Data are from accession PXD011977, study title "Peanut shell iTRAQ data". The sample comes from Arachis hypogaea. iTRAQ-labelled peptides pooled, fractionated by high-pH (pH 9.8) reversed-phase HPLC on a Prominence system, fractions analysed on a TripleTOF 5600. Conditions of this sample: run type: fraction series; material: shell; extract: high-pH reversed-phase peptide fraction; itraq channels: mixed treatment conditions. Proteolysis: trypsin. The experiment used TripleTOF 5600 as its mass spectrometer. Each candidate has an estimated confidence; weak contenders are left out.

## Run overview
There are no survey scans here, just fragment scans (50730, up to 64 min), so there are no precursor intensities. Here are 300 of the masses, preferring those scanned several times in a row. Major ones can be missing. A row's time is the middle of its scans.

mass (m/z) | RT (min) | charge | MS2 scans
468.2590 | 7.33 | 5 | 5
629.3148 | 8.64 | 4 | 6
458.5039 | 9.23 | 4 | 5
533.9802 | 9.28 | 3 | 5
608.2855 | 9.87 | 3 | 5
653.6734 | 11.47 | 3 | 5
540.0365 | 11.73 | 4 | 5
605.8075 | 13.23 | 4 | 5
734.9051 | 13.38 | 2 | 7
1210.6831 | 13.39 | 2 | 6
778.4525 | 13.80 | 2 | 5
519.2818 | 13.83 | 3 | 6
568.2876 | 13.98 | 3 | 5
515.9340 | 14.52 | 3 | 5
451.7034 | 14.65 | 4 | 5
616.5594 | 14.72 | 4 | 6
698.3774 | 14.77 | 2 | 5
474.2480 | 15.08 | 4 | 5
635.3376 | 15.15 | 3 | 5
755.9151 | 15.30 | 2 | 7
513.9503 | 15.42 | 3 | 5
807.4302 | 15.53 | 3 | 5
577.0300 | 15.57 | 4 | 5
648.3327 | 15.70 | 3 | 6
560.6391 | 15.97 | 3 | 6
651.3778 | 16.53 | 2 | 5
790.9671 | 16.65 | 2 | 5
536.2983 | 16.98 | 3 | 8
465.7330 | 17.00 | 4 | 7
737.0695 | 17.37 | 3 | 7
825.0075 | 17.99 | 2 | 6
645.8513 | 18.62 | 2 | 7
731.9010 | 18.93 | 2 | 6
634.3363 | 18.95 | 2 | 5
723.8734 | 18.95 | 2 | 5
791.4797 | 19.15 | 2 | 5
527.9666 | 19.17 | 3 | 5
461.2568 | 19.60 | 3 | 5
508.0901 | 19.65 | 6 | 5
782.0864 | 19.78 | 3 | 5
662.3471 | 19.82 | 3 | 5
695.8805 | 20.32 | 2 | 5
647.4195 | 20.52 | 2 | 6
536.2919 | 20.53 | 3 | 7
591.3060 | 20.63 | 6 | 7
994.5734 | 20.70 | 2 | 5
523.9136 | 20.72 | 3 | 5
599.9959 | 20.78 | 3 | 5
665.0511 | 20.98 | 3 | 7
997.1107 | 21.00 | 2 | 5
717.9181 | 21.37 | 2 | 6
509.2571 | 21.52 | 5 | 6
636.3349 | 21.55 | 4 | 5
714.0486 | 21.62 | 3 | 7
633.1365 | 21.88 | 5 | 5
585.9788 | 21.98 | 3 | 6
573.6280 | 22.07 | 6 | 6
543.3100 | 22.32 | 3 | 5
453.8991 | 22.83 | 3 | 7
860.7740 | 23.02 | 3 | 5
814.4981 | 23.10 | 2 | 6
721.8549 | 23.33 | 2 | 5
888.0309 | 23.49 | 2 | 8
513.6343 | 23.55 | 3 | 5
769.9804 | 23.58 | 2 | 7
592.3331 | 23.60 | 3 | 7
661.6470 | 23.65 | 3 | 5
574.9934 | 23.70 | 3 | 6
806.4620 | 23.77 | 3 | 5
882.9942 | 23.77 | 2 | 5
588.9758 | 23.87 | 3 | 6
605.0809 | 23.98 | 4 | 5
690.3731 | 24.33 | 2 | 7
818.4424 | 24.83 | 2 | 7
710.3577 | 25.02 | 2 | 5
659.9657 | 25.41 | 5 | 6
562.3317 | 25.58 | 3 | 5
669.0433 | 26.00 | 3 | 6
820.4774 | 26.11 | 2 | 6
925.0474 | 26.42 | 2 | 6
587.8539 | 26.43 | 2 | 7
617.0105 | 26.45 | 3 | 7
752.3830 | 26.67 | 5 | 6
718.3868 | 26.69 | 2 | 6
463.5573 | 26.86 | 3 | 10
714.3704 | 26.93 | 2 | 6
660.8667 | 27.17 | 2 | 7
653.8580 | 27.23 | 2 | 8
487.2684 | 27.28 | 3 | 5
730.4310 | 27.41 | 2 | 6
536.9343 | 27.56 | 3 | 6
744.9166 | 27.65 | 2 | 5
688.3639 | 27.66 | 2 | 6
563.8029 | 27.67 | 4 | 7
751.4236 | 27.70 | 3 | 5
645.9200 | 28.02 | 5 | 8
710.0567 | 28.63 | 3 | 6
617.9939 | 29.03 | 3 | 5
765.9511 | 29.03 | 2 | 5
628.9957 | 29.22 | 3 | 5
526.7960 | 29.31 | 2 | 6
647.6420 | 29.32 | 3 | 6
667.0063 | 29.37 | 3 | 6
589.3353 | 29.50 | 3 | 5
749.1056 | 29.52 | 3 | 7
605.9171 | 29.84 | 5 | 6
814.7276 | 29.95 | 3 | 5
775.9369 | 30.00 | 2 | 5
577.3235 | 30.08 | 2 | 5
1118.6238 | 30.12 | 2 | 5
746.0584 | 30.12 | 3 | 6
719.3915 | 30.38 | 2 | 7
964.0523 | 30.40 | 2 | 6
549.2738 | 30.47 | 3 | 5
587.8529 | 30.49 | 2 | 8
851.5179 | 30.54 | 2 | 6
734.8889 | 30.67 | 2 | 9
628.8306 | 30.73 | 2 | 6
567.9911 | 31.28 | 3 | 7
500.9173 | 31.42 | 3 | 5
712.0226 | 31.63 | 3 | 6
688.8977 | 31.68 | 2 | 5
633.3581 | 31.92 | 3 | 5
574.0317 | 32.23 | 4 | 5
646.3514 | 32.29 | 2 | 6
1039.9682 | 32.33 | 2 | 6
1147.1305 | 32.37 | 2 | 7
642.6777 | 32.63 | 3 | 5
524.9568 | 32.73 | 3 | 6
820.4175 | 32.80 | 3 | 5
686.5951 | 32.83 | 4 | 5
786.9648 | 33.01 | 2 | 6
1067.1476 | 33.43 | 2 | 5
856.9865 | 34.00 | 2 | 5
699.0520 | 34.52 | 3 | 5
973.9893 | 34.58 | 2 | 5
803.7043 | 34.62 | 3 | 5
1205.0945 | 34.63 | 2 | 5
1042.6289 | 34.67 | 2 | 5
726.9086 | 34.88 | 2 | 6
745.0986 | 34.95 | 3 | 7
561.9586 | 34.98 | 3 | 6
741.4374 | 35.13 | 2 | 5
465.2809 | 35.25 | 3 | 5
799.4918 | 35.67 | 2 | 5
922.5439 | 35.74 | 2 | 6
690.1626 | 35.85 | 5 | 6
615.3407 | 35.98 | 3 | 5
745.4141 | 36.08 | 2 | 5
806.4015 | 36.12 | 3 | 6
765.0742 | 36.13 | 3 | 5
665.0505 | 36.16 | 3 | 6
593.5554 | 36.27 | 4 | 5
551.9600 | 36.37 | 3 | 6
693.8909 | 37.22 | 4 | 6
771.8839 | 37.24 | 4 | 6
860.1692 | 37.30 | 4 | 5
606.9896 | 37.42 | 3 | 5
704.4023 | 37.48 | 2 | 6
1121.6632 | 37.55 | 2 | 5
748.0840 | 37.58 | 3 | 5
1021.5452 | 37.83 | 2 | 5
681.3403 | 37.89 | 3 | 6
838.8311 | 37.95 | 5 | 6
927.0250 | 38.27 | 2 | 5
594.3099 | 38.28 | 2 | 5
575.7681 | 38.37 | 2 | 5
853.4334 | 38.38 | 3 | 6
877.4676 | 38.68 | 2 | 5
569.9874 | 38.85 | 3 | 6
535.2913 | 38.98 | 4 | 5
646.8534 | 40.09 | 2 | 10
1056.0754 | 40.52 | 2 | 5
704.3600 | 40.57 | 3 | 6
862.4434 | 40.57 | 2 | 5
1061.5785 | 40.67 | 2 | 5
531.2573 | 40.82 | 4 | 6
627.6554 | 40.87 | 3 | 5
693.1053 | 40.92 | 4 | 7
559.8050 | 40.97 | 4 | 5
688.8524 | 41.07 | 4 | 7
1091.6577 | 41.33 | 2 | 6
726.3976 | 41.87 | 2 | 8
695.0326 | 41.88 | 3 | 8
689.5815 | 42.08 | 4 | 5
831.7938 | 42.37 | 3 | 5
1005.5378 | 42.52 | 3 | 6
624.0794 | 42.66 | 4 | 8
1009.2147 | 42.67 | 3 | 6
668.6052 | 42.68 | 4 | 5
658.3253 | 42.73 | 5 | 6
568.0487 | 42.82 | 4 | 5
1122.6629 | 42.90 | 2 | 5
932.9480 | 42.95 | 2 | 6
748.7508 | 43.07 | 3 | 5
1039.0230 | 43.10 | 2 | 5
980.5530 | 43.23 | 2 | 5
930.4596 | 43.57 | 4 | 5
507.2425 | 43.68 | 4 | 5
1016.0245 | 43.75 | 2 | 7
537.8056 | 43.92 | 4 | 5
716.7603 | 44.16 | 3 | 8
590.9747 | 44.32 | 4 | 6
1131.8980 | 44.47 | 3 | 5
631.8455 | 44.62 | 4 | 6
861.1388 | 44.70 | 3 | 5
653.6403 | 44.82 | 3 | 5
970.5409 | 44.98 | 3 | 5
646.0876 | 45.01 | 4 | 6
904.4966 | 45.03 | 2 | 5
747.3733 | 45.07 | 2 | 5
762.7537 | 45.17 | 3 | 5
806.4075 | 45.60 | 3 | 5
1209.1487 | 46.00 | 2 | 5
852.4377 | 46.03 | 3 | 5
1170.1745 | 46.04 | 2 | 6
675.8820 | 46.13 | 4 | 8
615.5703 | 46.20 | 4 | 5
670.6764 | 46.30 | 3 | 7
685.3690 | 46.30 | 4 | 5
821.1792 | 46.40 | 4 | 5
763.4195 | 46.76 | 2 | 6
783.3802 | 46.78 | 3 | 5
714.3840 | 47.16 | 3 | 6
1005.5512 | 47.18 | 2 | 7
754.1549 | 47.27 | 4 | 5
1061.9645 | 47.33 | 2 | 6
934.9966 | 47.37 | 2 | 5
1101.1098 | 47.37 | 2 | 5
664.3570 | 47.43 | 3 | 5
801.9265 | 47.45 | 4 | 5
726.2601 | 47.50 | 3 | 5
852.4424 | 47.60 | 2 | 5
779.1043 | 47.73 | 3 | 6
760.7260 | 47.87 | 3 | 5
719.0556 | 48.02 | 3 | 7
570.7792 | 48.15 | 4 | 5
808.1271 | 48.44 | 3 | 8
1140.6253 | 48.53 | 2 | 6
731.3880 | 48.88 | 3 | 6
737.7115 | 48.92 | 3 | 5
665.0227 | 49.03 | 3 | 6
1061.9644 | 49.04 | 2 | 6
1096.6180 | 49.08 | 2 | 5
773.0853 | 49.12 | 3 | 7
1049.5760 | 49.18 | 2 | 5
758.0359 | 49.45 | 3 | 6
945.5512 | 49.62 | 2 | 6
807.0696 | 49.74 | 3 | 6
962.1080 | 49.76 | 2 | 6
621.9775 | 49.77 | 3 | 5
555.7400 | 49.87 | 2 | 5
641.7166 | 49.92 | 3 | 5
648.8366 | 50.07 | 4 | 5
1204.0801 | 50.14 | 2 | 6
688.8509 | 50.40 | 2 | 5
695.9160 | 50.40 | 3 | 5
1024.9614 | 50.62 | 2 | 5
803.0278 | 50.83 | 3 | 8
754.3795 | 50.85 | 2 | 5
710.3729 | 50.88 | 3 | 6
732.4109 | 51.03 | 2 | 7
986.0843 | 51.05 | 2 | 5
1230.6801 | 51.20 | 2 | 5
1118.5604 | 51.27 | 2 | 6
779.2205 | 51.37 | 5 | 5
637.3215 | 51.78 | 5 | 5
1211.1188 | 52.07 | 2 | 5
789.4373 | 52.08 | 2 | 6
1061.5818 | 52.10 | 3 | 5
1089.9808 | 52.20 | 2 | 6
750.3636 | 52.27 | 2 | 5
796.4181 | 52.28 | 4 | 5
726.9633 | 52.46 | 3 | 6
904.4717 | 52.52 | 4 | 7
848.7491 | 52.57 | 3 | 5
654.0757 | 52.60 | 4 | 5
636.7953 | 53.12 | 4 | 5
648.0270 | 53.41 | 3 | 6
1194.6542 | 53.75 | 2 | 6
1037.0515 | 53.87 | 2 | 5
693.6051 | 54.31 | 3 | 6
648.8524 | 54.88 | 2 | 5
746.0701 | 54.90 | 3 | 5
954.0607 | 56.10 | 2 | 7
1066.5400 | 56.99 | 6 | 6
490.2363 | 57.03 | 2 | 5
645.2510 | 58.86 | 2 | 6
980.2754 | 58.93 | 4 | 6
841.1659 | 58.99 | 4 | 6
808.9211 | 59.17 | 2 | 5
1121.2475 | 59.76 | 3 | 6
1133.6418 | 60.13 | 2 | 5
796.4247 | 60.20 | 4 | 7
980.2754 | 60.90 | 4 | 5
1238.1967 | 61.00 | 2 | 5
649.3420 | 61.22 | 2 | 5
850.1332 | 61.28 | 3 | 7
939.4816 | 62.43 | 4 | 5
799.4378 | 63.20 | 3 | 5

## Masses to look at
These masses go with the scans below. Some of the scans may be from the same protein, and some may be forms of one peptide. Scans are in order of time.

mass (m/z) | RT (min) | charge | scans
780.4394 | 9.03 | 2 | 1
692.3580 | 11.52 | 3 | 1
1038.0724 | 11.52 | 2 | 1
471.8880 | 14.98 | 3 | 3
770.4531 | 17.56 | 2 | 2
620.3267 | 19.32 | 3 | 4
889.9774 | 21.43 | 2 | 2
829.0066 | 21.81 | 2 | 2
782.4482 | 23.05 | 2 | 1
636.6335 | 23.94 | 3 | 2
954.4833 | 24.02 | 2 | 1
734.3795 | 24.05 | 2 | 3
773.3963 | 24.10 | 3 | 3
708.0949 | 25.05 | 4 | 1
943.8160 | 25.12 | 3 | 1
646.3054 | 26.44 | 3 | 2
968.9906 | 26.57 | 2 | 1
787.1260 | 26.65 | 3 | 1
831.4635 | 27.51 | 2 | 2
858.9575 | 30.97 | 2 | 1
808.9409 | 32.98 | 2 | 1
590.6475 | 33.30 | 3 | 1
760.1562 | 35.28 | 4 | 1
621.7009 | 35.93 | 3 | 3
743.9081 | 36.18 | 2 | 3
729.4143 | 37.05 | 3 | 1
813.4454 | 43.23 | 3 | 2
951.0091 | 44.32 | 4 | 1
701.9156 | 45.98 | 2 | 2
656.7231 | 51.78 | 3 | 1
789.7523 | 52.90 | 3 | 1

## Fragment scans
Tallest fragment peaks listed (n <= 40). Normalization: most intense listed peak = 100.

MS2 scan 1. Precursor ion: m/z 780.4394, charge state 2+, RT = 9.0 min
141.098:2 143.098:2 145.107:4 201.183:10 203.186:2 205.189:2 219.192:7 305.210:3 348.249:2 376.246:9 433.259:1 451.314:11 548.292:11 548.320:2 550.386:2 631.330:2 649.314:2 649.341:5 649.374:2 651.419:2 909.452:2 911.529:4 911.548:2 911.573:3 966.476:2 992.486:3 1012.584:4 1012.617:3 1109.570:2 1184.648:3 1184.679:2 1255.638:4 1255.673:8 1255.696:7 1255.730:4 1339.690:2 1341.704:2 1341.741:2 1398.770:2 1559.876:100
Peptide call: (+304.21)-AGDTPYTVK(+304.21) [near certain]
From: Tyrosinase copper-binding domain-containing protein (Ahy_B03g063269, A0A444ZWU6)
Labelled peaks: y1 451.314 | y2 550.386 | y3 651.419 | y5 911.548 | y6 1012.584 | y8 1184.648 | b1 376.246 | b3 548.292 | b4 649.341 | b6 909.452 | b8 1109.570 | b4-H2O 631.330 | b7-H2O 992.486 | a1 348.249 | prec 1559.876 | whole tag 305.210

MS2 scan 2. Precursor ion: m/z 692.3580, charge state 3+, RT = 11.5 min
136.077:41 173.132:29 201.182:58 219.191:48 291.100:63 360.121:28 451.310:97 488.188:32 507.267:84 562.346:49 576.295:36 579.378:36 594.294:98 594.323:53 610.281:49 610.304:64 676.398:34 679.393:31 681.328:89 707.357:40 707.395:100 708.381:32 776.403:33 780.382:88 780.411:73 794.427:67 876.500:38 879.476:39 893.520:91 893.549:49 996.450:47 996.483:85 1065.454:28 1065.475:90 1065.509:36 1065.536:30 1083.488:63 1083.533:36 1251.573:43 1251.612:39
Peptide call: (+304.21)-SDSISSDSVSINQK(+304.21) [near certain]
From: SAP domain-containing protein (Ahy_A10g050154, A0A445B8P8)
Labelled peaks: y1 451.310 | y2 579.378 | y5 893.549 | b2 507.267 | b3 594.294 | b4 707.395 | b5 794.427 | b7 996.483 | y2-NH3 562.346 | y3-NH3 676.398 | y5-NH3 876.500 | b3-H2O 576.295 | b5-H2O 776.403 | b8-H2O 1065.509 | b10-H2O 1251.612 | a4 679.393

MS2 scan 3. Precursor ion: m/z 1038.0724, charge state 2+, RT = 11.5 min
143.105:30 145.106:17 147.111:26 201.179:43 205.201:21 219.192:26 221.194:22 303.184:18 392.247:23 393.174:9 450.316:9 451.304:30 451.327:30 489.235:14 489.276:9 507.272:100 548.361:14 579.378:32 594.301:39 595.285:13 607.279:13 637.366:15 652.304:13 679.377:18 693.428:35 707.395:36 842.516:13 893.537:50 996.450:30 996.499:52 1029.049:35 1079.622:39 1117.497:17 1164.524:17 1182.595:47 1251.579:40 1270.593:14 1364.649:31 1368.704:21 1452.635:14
The same neutral mass as scan 2, at another charge and at about the same time. The peaks in common include scan 2's b2, b3, b4, y2 and y5.
Peptide call: (+304.21)-SDSISSDSVSINQK(+304.21) [near certain]
From: SAP domain-containing protein (Ahy_A10g050154, A0A445B8P8)
Labelled peaks: y2 579.378 | y3 693.428 | y5 893.537 | y7 1079.622 | y10 1368.704 | b1 392.247 | b2 507.272 | b3 594.301 | b4 707.395 | b9 1182.595 | b10-H2O 1251.579 | prec-H2O++ 1029.049

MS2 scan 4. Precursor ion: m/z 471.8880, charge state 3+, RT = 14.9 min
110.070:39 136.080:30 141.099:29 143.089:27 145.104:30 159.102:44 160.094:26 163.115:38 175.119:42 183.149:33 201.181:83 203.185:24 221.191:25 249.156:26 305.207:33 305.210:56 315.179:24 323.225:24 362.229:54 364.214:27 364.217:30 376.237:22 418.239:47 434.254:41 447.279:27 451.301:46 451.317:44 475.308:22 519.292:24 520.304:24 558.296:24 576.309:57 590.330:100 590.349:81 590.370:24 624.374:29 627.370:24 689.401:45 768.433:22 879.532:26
Peptide call: none found

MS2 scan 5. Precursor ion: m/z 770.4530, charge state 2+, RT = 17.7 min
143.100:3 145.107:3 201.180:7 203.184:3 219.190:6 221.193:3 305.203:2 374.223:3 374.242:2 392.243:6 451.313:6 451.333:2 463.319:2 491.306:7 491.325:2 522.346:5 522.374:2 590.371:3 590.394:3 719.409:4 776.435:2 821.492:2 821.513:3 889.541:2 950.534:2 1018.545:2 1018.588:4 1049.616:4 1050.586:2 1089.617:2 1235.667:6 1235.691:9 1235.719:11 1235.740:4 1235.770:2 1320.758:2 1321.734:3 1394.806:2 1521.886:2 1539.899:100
Peptide call: (+304.21)-SVVEGLEAK(+304.21) [near certain]
From: non-specific serine/threonine protein kinase (Ahy_B04g073476, A0A444ZQI3)
Labelled peaks: y1 451.313 | y2 522.346 | y5 821.513 | y6 950.534 | y7 1049.616 | b1 392.243 | b2 491.306 | b3 590.371 | b4 719.409 | b5 776.435 | b6 889.541 | b7 1018.588 | b8 1089.617 | y4-NH3++ 374.223 | a2 463.319 | prec 1539.899

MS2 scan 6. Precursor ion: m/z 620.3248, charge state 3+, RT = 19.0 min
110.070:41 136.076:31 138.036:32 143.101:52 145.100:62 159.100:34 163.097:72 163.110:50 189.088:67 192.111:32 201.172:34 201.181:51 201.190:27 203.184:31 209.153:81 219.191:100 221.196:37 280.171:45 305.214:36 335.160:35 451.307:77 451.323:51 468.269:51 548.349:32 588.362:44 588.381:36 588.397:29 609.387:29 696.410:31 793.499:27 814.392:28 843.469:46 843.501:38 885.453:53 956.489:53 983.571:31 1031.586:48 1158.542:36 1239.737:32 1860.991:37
Peptide call: (+304.21)-YMSQAAMAIHK(+304.21) [near certain]
From: Glycoside hydrolase family 5 domain-containing protein (Ahy_A02g005385, A0A445E6U9)
Labelled peaks: y1 451.323 | y2 588.381 | b1 468.269 | b4 814.392 | b5 885.453 | b6 956.489 | b8 1158.542 | immonium H 110.070 | immonium Y 136.076 | whole tag 305.214

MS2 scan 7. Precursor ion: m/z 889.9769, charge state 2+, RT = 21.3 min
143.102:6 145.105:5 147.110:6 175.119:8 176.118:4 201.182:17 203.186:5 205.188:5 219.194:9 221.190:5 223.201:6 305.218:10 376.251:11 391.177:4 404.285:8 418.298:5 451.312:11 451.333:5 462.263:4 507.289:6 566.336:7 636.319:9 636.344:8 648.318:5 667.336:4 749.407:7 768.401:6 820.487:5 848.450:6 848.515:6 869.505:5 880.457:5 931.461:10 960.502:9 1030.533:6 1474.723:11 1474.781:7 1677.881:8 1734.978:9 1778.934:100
Peptide call: (+304.21)-AMEIVYSDDK(+304.21) [near certain]
From: Carbamoyl phosphate synthase arginine-specific large chain, chloroplastic (Ahy_A08g039279, A0A445BW99)
Labelled peaks: y1 451.312 | y2 566.336 | y4 768.401 | y5 931.461 | y6 1030.533 | b1 376.251 | b2 507.289 | b3 636.344 | b4 749.407 | prec 1778.934

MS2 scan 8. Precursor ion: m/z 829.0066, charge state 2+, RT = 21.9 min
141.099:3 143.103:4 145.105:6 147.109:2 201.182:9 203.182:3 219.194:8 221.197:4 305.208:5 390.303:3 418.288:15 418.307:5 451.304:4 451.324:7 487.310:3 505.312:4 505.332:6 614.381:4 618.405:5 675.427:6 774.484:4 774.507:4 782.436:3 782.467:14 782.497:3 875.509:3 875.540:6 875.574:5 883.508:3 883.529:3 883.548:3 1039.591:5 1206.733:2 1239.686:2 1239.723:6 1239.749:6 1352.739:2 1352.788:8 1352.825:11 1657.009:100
Peptide call: (+304.21)-LSLGVTPAYK(+304.21) [near certain]
From: Carbamoyl phosphate synthase arginine-specific large chain, chloroplastic (Ahy_A08g039279, A0A445BW99)
Labelled peaks: y1 451.324 | y2 614.381 | y4 782.467 | y5 883.529 | y7 1039.591 | y9 1239.723 | b2 505.332 | b3 618.405 | b4 675.427 | b5 774.507 | b6 875.540 | b2-H2O 487.310 | a1 390.303 | prec 1657.009

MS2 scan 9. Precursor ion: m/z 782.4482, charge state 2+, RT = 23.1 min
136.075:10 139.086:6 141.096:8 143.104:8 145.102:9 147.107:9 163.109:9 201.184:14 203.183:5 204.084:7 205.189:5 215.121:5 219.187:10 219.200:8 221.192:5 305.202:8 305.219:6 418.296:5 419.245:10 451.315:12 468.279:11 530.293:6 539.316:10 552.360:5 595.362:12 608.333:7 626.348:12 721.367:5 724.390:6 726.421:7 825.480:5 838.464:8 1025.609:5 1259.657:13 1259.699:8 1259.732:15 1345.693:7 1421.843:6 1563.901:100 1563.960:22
Peptide call: (+304.21)-YASLVMSGK(+304.21) [near certain]
From: Carbamoyl phosphate synthase arginine-specific large chain, chloroplastic (Ahy_A08g039279, A0A445BW99)
Labelled peaks: y1 451.315 | y3 595.362 | y4 726.421 | y5 825.480 | y7 1025.609 | b1 468.279 | b2 539.316 | b3 626.348 | b3-H2O 608.333 | prec 1563.901 | immonium Y 136.075

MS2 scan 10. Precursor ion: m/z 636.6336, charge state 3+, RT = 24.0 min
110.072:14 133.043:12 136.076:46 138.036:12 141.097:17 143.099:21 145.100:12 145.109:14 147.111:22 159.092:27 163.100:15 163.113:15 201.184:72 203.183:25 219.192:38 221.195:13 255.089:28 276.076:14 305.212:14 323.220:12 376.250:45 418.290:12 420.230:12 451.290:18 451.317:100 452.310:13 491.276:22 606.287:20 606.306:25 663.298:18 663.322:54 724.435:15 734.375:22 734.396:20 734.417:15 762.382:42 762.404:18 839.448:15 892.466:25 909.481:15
Peptide call: (+304.21)-ADDGVFC(+57.02)DSWK(+304.21) [near certain]
From: Acid phosphatase (Ahy_A05g023306, A0A445D3J8)
Labelled peaks: y1 451.317 | y3 724.435 | y4 839.448 | y4++ 420.230 | b1 376.250 | b2 491.276 | b3 606.306 | b4 663.322 | b5 762.404 | a5 734.396 | immonium C(cam) 133.043 | immonium W 159.092 | whole tag 305.212

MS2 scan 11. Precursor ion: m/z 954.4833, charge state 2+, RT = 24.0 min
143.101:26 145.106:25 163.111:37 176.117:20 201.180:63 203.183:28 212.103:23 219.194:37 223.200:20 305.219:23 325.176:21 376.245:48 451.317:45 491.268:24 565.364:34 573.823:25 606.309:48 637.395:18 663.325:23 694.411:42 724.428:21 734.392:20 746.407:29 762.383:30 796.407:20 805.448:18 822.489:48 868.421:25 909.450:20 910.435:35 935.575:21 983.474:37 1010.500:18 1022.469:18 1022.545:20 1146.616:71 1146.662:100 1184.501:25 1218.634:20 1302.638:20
The same neutral mass as scan 10, at another charge and at about the same time. The peaks in common include that scan's b1, b2, b3, b4, y1 and y3.
Peptide call: (+304.21)-ADDGVFC(+57.02)DSWK(+304.21) [near certain]
From: Acid phosphatase (Ahy_A05g023306, A0A445D3J8)
Labelled peaks: y1 451.317 | y2 637.395 | y3 724.428 | y8 1302.638 | b1 376.245 | b2 491.268 | b3 606.309 | b4 663.325 | b5 762.383 | b6 909.450 | b8 1184.501 | a5 734.392

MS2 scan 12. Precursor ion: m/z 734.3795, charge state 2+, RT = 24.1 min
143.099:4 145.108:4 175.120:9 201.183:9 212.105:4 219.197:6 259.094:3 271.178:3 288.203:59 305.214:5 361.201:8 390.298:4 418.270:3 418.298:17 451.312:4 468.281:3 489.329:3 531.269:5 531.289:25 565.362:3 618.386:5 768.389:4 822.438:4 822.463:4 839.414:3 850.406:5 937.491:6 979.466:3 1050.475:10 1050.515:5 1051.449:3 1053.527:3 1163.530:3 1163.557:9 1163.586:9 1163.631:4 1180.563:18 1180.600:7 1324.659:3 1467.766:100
Peptide call: (+304.21)-LAEGFN(+0.98)GADLR [near certain]
From: MHD domain-containing protein (Ahy_B06g079866, A0A444YGE5)
Labelled peaks: y1 175.120 | y2 288.203 | y5 531.289 | y8 850.406 | y9 979.466 | y10 1050.475 | b1 418.298 | b2 489.329 | b3 618.386 | b5 822.463 | b6 937.491 | b9 1180.563 | y2-NH3 271.178 | b9-NH3 1163.557 | a1 390.298 | whole tag 305.214

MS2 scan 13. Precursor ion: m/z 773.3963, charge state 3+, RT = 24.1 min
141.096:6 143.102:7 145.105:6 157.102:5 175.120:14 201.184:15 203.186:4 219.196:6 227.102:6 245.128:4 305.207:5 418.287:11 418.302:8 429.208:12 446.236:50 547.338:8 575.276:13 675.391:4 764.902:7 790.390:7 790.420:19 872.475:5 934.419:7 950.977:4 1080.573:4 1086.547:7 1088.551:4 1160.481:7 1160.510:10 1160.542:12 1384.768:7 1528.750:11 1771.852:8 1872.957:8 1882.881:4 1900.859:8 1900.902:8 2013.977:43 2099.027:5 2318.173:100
Peptide call: (+304.21)-LEQDIVRPEMVEEPSSR [near certain]
From: SAP domain-containing protein (Ahy_A10g050154, A0A445B8P8)
Labelled peaks: y1 175.120 | y4 446.236 | y5 575.276 | y8 934.419 | y10 1160.510 | y13 1528.750 | y13++ 764.902 | y15 1771.852 | y16 1900.902 | b1 418.302 | b2 547.338 | b3 675.391 | b4 790.420 | b9 1384.768 | b12++ 872.475 | b13 1872.957 | y2-NH3 245.128 | y4-NH3 429.208 | y16-H2O 1882.881 | prec 2318.173 | PE internal 227.102

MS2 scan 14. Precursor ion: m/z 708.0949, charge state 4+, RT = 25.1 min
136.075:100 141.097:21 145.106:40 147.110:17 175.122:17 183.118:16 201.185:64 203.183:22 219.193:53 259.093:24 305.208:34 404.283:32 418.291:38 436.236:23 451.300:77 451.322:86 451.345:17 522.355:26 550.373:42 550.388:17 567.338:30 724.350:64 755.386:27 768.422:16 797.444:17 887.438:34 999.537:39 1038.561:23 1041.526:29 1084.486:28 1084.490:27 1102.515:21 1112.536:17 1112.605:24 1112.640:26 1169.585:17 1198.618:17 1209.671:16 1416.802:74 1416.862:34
Peptide call: (+304.21)-MSSNYNTIGEYQVTEEEVK(+304.21) [very likely]
From: Bet v I/Major latex protein domain-containing protein (Ahy_A01g001024, A0A445ELV4)
Labelled peaks: y1 451.322 | y2 550.388 | y6 1038.561 | b4 724.350 | b5 887.438 | b7 1102.515 | b7-H2O 1084.490 | immonium Y 136.075

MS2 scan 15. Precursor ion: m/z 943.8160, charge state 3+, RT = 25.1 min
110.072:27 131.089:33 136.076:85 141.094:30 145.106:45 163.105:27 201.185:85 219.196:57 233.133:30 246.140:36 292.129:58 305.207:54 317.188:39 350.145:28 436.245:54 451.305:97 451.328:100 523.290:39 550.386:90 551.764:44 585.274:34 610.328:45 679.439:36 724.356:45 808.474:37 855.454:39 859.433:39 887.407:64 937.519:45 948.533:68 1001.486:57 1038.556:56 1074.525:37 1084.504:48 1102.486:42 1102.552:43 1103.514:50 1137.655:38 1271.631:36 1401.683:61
Same neutral mass as scan 14, in a different charge state and at about the same time. Shared peaks include scan 14's b4, y2 and y6.
Peptide call: (+304.21)-MSSNYNTIGEYQVTEEEVK(+304.21) [near certain]
From: Bet v I/Major latex protein domain-containing protein (Ahy_A01g001024, A0A445ELV4)
Labelled peaks: y2 550.386 | y3 679.439 | y4 808.474 | y5 937.519 | y6 1038.556 | b1 436.245 | b2 523.290 | b3 610.328 | b4 724.356 | b5 887.407 | b6 1001.486 | b10 1401.683 | y12-H2O++ 855.454 | b7-H2O 1084.504 | a5 859.433 | YQ internal 292.129 | immonium Y 136.076

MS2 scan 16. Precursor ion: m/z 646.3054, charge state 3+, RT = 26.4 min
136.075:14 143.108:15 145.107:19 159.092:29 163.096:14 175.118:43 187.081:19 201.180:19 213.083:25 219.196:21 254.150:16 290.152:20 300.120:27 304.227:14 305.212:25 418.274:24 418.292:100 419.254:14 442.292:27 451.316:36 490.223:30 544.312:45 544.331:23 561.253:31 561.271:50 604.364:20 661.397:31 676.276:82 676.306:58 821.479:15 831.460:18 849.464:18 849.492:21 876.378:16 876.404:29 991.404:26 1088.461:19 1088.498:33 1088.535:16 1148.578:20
Peptide call: (+304.21)-IWGTSPDSIDAAEDR [near certain]
From: Carbamoyl phosphate synthase arginine-specific large chain, chloroplastic (Ahy_A08g039279, A0A445BW99)
Labelled peaks: y1 175.118 | y2 290.152 | y4 490.223 | y5 561.271 | y6 676.276 | y8 876.404 | y10 1088.498 | b1 418.292 | b2 604.364 | b3 661.397 | b5 849.464 | b8 1148.578 | b5-H2O 831.460 | a5 821.479 | SPD internal 300.120 | immonium W 159.092 | whole tag 305.212

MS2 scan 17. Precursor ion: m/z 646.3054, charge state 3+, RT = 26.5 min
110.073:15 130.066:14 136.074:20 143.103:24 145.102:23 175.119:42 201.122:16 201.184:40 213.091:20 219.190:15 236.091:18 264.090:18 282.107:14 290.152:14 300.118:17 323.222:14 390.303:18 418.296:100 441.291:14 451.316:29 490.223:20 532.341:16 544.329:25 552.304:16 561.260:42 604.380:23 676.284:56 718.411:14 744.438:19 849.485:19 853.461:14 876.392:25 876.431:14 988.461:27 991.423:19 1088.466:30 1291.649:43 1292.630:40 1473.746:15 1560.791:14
The same precursor as scan 16 and at about the same time. Shared peaks include that scan's b1, y1, y4, y5, y6 and y8.
Peptide call: (+304.21)-IWGTSPDSIDAAEDR [near certain]
From: Carbamoyl phosphate synthase arginine-specific large chain, chloroplastic (Ahy_A08g039279, A0A445BW99)
Labelled peaks: y1 175.119 | y4 490.223 | y5 561.260 | y6 676.284 | y8 876.392 | y9 991.423 | y10 1088.466 | b1 418.296 | b2 604.380 | b5 849.485 | b4-H2O 744.438 | a1 390.303 | SI internal 201.122 | SPD-H2O internal 282.107 | SPD internal 300.118

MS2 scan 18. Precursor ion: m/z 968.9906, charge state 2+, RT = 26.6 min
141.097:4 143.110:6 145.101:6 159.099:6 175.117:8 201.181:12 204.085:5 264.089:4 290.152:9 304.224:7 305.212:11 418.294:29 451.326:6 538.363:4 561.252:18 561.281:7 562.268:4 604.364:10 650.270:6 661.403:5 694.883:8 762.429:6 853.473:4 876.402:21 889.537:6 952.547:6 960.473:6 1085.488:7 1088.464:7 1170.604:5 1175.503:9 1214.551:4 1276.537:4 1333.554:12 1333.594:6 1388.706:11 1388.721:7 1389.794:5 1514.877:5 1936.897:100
The same neutral mass as scan 16, in a different charge state and at about the same time. Recurring here: that scan's b1, b2, b3, y1 and y8.
Peptide call: (+304.21)-IWGTSPDSIDAAEDR [near certain]
From: Carbamoyl phosphate synthase arginine-specific large chain, chloroplastic (Ahy_A08g039279, A0A445BW99)
Labelled peaks: y1 175.117 | y5 561.252 | y8 876.402 | y10 1088.464 | y11 1175.503 | y12 1276.537 | y13 1333.594 | b1 418.294 | b2 604.364 | b3 661.403 | b4 762.429 | prec-NH3++ 960.473 | whole tag 305.212

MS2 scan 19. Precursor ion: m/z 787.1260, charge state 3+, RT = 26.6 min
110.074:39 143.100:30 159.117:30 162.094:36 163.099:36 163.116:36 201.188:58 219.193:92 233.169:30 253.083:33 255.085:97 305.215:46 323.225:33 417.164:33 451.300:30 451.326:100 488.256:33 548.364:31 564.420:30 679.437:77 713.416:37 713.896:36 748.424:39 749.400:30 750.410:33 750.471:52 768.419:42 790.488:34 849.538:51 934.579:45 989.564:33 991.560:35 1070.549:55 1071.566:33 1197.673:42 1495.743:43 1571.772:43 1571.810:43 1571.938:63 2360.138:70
Peptide call: none found

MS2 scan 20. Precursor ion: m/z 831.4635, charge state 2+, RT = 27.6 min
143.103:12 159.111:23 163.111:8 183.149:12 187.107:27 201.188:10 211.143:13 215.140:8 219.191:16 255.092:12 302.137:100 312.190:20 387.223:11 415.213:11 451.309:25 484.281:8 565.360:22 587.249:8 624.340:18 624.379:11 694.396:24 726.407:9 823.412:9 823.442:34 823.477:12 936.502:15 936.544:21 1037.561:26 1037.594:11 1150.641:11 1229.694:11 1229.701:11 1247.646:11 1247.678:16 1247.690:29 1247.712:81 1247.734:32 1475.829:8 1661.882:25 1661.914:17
Peptide call: SVDLPLTLEENK(+304.21) [near certain]
From: Tyrosinase copper-binding domain-containing protein (Ahy_B03g063269, A0A444ZWU6)
Labelled peaks: y2 565.360 | y3 694.396 | y4 823.442 | y5 936.544 | y6 1037.594 | y7 1150.641 | y8 1247.712 | y10 1475.829 | b2 187.107 | b3 302.137 | b4 415.213 | b7 726.407 | y8-H2O 1229.701 | a2 159.111 | a4 387.223 | prec 1661.914 | LP-CO internal 183.149 | LP internal 211.143 | LT internal 215.140 | PLT internal 312.190

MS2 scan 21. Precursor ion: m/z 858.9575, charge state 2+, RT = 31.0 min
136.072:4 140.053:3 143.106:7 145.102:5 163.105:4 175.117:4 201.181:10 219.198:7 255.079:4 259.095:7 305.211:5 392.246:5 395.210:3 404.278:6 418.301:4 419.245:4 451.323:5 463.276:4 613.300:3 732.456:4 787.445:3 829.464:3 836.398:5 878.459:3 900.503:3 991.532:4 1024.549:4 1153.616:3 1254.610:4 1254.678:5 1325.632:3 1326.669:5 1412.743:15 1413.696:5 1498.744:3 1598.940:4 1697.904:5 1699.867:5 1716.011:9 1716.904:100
Peptide call: (+304.21)-SATEANLLFAGYR [very likely]
From: Acid phosphatase (Ahy_A05g023306, A0A445D3J8)
Labelled peaks: y1 175.117 | y3 395.210 | y5 613.300 | y9 1024.549 | y10 1153.616 | b1 392.246 | b2 463.276 | b6 878.459 | b7 991.532 | prec 1716.904 | whole tag 305.211

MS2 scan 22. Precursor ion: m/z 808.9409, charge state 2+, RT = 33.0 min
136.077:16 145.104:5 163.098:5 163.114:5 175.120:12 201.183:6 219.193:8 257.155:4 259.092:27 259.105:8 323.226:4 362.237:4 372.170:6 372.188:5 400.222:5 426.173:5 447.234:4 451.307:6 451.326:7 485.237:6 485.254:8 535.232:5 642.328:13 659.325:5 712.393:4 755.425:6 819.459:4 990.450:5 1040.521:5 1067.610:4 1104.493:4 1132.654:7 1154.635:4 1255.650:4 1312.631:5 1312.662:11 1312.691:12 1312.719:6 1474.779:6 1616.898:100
Peptide call: (+304.21)-GTGSLVVVDFYR [very likely]
From: Thioredoxin-like 4, chloroplastic (Ahy_A04g019220, A0A445DFI7)
Labelled peaks: y1 175.120 | y3 485.254 | y10 1154.635 | b1 362.237 | b9 1132.654 | prec 1616.898 | immonium Y 136.077

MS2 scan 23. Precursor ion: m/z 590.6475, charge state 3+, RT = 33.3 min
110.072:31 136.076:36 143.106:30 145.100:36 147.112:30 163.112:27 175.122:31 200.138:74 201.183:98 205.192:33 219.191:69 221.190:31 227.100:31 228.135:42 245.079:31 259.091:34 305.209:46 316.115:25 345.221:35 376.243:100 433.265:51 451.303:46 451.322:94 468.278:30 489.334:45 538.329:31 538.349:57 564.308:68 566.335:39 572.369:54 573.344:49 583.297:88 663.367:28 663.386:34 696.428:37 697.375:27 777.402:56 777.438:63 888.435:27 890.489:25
Peptide call: (+304.21)-YDLSVDEAVELGR [near certain]
From: Proteasome subunit beta (Ahy_B10g102121, A0A444X199)
Labelled peaks: y1 175.122 | y3 345.221 | y5 573.344 | y8 888.435 | b1 468.278 | b2 583.297 | immonium Y 136.076

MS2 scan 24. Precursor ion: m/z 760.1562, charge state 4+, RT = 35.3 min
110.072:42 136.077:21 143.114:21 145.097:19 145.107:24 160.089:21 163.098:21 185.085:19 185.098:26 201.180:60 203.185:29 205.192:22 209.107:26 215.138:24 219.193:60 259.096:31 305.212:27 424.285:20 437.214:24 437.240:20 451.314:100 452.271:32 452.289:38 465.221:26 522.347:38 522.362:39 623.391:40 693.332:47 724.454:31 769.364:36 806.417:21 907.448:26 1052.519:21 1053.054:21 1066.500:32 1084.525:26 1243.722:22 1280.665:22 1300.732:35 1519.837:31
Peptide call: (+304.21)-FSSNENTLTLGAQHALDPLTTAK(+304.21) [very likely]
From: Mitochondrial outer membrane protein porin (Ahy_B04g073346, A0A444ZQB7)
Labelled peaks: y1 451.314 | y2 522.362 | y3 623.391 | y4 724.454 | b1 452.289 | b7 1084.525 | b17++ 1052.519 | b7-H2O 1066.500 | b9-H2O 1280.665 | a1 424.285 | HALD internal 437.214 | immonium H 110.072 | whole tag 305.212

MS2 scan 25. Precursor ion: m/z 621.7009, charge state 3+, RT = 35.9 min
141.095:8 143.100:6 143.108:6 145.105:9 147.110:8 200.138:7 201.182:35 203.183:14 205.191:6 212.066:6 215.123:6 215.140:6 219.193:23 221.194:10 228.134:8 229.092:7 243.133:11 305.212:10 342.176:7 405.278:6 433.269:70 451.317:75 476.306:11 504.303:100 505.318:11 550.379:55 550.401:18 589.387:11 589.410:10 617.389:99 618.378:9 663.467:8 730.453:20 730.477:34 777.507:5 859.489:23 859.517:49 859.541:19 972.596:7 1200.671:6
Peptide call: (+304.21)-QINQAARGGLVK(+304.21) [very likely]
From: Rx N-terminal domain-containing protein (Ahy_B07g088640, A0A444YF22)
Labelled peaks: y1 451.317 | y2 550.379 | y3 663.467 | y5 777.507 | b1 433.269 | b5 859.489 | b9 1200.671 | a1 405.278 | GGL internal 228.134 | whole tag 305.212

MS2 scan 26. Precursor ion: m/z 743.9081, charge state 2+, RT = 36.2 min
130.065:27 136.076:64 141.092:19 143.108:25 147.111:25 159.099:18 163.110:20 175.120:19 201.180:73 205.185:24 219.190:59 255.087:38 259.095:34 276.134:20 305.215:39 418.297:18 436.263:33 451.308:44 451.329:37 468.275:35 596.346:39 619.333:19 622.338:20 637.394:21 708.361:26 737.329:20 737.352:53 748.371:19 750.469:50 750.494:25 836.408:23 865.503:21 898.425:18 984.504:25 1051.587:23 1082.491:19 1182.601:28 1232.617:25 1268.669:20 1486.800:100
Peptide call: (+304.21)-MWDLDAK(+304.21) [toss-up]
From: NB-ARC domain-containing protein (Ahy_B03g067412, A0A445A702), if the peptide is right
Labelled peaks: y1 451.329 | y3 637.394 | y4 750.469 | y5 865.503 | y6 1051.587 | b1 436.263 | b2 622.338 | b3 737.352 | whole tag 305.215

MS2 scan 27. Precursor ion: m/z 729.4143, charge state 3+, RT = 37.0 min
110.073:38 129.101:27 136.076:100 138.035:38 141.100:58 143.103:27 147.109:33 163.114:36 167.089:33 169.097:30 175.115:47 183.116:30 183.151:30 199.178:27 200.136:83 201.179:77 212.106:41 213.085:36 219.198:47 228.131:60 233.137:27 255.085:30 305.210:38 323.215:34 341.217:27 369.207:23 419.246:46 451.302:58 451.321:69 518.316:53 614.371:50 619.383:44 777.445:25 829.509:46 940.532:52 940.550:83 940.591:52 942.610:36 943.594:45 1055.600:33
Peptide call: (+304.21)-NVTPILPAVEAYYK(+304.21) [near certain]
From: Uncharacterized protein (Ahy_A10g047235, A0A445B242)
Labelled peaks: y1 451.321 | y2 614.371 | y3 777.445 | b2 518.316 | b3 619.383 | b5 829.509 | b6 942.610 | immonium Y 136.076 | whole tag 305.210

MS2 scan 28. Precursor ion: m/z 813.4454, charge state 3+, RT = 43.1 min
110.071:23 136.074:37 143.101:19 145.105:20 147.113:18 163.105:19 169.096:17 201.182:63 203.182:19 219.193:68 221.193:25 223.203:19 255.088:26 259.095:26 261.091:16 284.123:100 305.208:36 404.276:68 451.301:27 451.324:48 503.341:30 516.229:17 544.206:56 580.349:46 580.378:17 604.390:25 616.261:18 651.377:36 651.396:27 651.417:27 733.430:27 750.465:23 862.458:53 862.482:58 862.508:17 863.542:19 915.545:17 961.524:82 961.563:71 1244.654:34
Peptide call: (+304.21)-VVTEEVPADMEALVAEK(+304.21) [near certain]
From: Elongation factor G, mitochondrial (Ahy_B06g085178, A0A444YTR5)
Labelled peaks: y1 451.324 | y2 580.349 | y3 651.396 | y4 750.465 | y5 863.542 | b1 404.276 | b2 503.341 | b3 604.390 | b4 733.430 | b5 862.482 | b6 961.563 | b9 1244.654 | PAD internal 284.123 | whole tag 305.208

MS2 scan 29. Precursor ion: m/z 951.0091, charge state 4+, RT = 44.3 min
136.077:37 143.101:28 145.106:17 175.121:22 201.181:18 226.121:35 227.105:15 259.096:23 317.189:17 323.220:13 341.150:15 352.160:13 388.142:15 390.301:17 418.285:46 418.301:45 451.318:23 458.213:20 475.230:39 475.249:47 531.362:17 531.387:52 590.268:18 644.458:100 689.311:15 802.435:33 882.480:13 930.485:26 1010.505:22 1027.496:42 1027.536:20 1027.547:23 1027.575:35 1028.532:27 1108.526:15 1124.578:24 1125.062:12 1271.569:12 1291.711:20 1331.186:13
Peptide call: (+304.21)-ILLPDQSYGVYPEPRPLDSSEIPQIVDHYR [very likely]
From: NADH:flavin oxidoreductase/NADH oxidase N-terminal domain-containing protein (Ahy_Scaffold9g108598, A0A444WMX5)
Labelled peaks: y1 175.121 | y3 475.249 | y4 590.268 | y6 802.435 | y7 930.485 | y8 1027.536 | y19++ 1124.578 | b1 418.301 | b2 531.387 | b3 644.458 | b9 1291.711 | b21++ 1331.186 | y3-NH3 458.213 | y8-NH3 1010.505 | a1 390.301 | PQ internal 226.121 | PE internal 227.105 | PDQ internal 341.150 | immonium Y 136.077

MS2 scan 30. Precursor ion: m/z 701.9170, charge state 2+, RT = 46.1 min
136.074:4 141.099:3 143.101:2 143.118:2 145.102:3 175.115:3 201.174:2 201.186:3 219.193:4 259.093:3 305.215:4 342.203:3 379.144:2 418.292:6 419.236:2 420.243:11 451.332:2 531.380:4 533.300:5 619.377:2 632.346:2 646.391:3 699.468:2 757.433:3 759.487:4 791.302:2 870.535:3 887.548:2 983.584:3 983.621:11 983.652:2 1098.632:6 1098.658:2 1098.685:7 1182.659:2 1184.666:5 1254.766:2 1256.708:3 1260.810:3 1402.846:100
Peptide call: (+304.21)-DLILQLVER [very likely]
From: Transmembrane protein (Ahy_B07g087629, A0A444YCL1)
Labelled peaks: y7 870.535 | y8 983.621 | b1 420.243 | b4 759.487 | b5 887.548 | prec 1402.846

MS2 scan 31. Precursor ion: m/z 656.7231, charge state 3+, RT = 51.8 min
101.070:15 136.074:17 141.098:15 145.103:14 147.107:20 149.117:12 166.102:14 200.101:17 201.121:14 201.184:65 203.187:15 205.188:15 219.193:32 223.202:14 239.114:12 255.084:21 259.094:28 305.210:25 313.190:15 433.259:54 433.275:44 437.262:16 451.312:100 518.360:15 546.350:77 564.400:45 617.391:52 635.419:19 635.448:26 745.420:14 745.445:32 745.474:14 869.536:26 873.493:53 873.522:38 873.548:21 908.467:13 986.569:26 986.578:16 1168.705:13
Peptide call: (+304.21)-QLAQQILSFAIK(+304.21) [near certain]
From: Transmembrane protein (Ahy_B07g087629, A0A444YCL1)
Labelled peaks: y1 451.312 | y2 564.400 | y3 635.448 | y5 869.536 | b1 433.275 | b2 546.350 | b3 617.391 | b4 745.445 | b5 873.522 | b6 986.578 | b8-H2O 1168.705 | a2 518.360 | AQ internal 200.101 | LS internal 201.121 | immonium Q 101.070 | whole tag 305.210

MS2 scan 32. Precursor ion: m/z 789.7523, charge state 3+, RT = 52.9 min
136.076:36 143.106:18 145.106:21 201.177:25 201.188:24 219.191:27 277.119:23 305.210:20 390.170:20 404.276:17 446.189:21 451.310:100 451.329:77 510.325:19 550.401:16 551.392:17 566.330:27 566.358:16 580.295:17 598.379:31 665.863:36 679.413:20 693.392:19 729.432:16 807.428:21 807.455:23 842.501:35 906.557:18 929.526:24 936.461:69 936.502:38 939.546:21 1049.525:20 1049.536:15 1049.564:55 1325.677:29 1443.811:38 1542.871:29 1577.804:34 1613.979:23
Peptide call: (+304.21)-GMSINEIFELSYIDK(+304.21) [near certain]
From: Carbamoyl phosphate synthase arginine-specific large chain, chloroplastic (Ahy_A08g039279, A0A445BW99)
Labelled peaks: y1 451.310 | y4 842.501 | y5 929.526 | b4 693.392 | b5 807.428 | b6 936.461 | b7 1049.564 | b9 1325.677 | immonium Y 136.076 | whole tag 305.210

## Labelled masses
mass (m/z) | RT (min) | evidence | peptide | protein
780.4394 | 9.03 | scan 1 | (+304.21)-AGDTPYTVK(+304.21) | Tyrosinase copper-binding domain-containing protein (A0A444ZWU6)
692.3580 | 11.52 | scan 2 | (+304.21)-SDSISSDSVSINQK(+304.21) | SAP domain-containing protein (A0A445B8P8)
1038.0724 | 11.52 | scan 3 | (+304.21)-SDSISSDSVSINQK(+304.21) | SAP domain-containing protein (A0A445B8P8)
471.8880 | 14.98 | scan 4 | unknown | -
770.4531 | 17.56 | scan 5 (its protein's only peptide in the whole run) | (+304.21)-SVVEGLEAK(+304.21) | non-specific serine/threonine protein kinase (A0A444ZQI3) (rests on one peptide)
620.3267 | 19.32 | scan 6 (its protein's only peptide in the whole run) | (+304.21)-YMSQAAMAIHK(+304.21) | Glycoside hydrolase family 5 domain-containing protein (A0A445E6U9) (rests on one peptide)
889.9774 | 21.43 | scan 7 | (+304.21)-AMEIVYSDDK(+304.21) | Carbamoyl phosphate synthase arginine-specific large chain, chloroplastic (A0A445BW99)
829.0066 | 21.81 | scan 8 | (+304.21)-LSLGVTPAYK(+304.21) | Carbamoyl phosphate synthase arginine-specific large chain, chloroplastic (A0A445BW99)
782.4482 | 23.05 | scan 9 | (+304.21)-YASLVMSGK(+304.21) | Carbamoyl phosphate synthase arginine-specific large chain, chloroplastic (A0A445BW99)
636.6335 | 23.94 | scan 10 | (+304.21)-ADDGVFC(+57.02)DSWK(+304.21) | Acid phosphatase (A0A445D3J8)
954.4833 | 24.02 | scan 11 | (+304.21)-ADDGVFC(+57.02)DSWK(+304.21) | Acid phosphatase (A0A445D3J8)
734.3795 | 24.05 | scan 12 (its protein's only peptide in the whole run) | (+304.21)-LAEGFN(+0.98)GADLR | MHD domain-containing protein (A0A444YGE5) (rests on one peptide)
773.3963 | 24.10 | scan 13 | (+304.21)-LEQDIVRPEMVEEPSSR | SAP domain-containing protein (A0A445B8P8)
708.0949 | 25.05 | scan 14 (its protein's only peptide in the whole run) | (+304.21)-MSSNYNTIGEYQVTEEEVK(+304.21) | Bet v I/Major latex protein domain-containing protein (A0A445ELV4) (rests on one peptide)
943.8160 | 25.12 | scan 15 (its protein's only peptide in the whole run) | (+304.21)-MSSNYNTIGEYQVTEEEVK(+304.21) | Bet v I/Major latex protein domain-containing protein (A0A445ELV4) (rests on one peptide)
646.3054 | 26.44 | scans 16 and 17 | (+304.21)-IWGTSPDSIDAAEDR | Carbamoyl phosphate synthase arginine-specific large chain, chloroplastic (A0A445BW99)
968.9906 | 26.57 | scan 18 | (+304.21)-IWGTSPDSIDAAEDR | Carbamoyl phosphate synthase arginine-specific large chain, chloroplastic (A0A445BW99)
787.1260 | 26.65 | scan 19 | unknown | -
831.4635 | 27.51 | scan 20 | SVDLPLTLEENK(+304.21) | Tyrosinase copper-binding domain-containing protein (A0A444ZWU6)
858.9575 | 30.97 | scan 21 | (+304.21)-SATEANLLFAGYR | Acid phosphatase (A0A445D3J8)
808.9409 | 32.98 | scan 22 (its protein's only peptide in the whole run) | (+304.21)-GTGSLVVVDFYR | Thioredoxin-like 4, chloroplastic (A0A445DFI7) (rests on one peptide)
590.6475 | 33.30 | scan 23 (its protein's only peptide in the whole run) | (+304.21)-YDLSVDEAVELGR | Proteasome subunit beta (A0A444X199) (rests on one peptide)
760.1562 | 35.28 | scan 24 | (+304.21)-FSSNENTLTLGAQHALDPLTTAK(+304.21) | Mitochondrial outer membrane protein porin (A0A444ZQB7)
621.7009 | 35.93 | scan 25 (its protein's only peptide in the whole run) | (+304.21)-QINQAARGGLVK(+304.21) | Rx N-terminal domain-containing protein (A0A444YF22) (rests on one peptide)
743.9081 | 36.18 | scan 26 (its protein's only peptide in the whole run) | (+304.21)-MWDLDAK(+304.21) (uncertain) | NB-ARC domain-containing protein (A0A445A702), if the peptide is right (rests on one peptide)
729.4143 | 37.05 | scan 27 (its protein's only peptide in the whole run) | (+304.21)-NVTPILPAVEAYYK(+304.21) | Uncharacterized protein (A0A445B242) (rests on one peptide)
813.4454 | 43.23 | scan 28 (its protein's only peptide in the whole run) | (+304.21)-VVTEEVPADMEALVAEK(+304.21) | Elongation factor G, mitochondrial (A0A444YTR5) (rests on one peptide)
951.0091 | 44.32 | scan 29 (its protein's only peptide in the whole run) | (+304.21)-ILLPDQSYGVYPEPRPLDSSEIPQIVDHYR | NADH:flavin oxidoreductase/NADH oxidase N-terminal domain-containing protein (A0A444WMX5) (rests on one peptide)
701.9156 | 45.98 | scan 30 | (+304.21)-DLILQLVER | Transmembrane protein (A0A444YCL1)
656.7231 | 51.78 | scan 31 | (+304.21)-QLAQQILSFAIK(+304.21) | Transmembrane protein (A0A444YCL1)
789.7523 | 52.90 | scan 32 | (+304.21)-GMSINEIFELSYIDK(+304.21) | Carbamoyl phosphate synthase arginine-specific large chain, chloroplastic (A0A445BW99)

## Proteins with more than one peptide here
- Scans 1 and 20: 2 peptides of Tyrosinase copper-binding domain-containing protein (Ahy_B03g063269, A0A444ZWU6). These scans cover residues 299-307 and 436-447 of its 571 residues.
- Scans 2, 3 and 13: 2 peptides of SAP domain-containing protein (Ahy_A10g050154, A0A445B8P8). These scans cover residues 289-302 and 316-332 of its 731 residues.
- Scans 7, 8, 9, 16, 17, 18 and 32: 5 peptides of Carbamoyl phosphate synthase arginine-specific large chain, chloroplastic (Ahy_A08g039279, A0A445BW99). These scans cover residues 535-549, 607-616, 762-776, 825-834 and 967-975 of its 1179 residues.
- Scans 10, 11 and 21: 2 peptides of Acid phosphatase (Ahy_A05g023306, A0A445D3J8). These scans cover residues 44-54 and 184-196 of its 262 residues.
- Scans 30 and 31: 2 peptides of Transmembrane protein (Ahy_B07g087629, A0A444YCL1). These scans cover residues 371-379 and 453-464 of its 614 residues.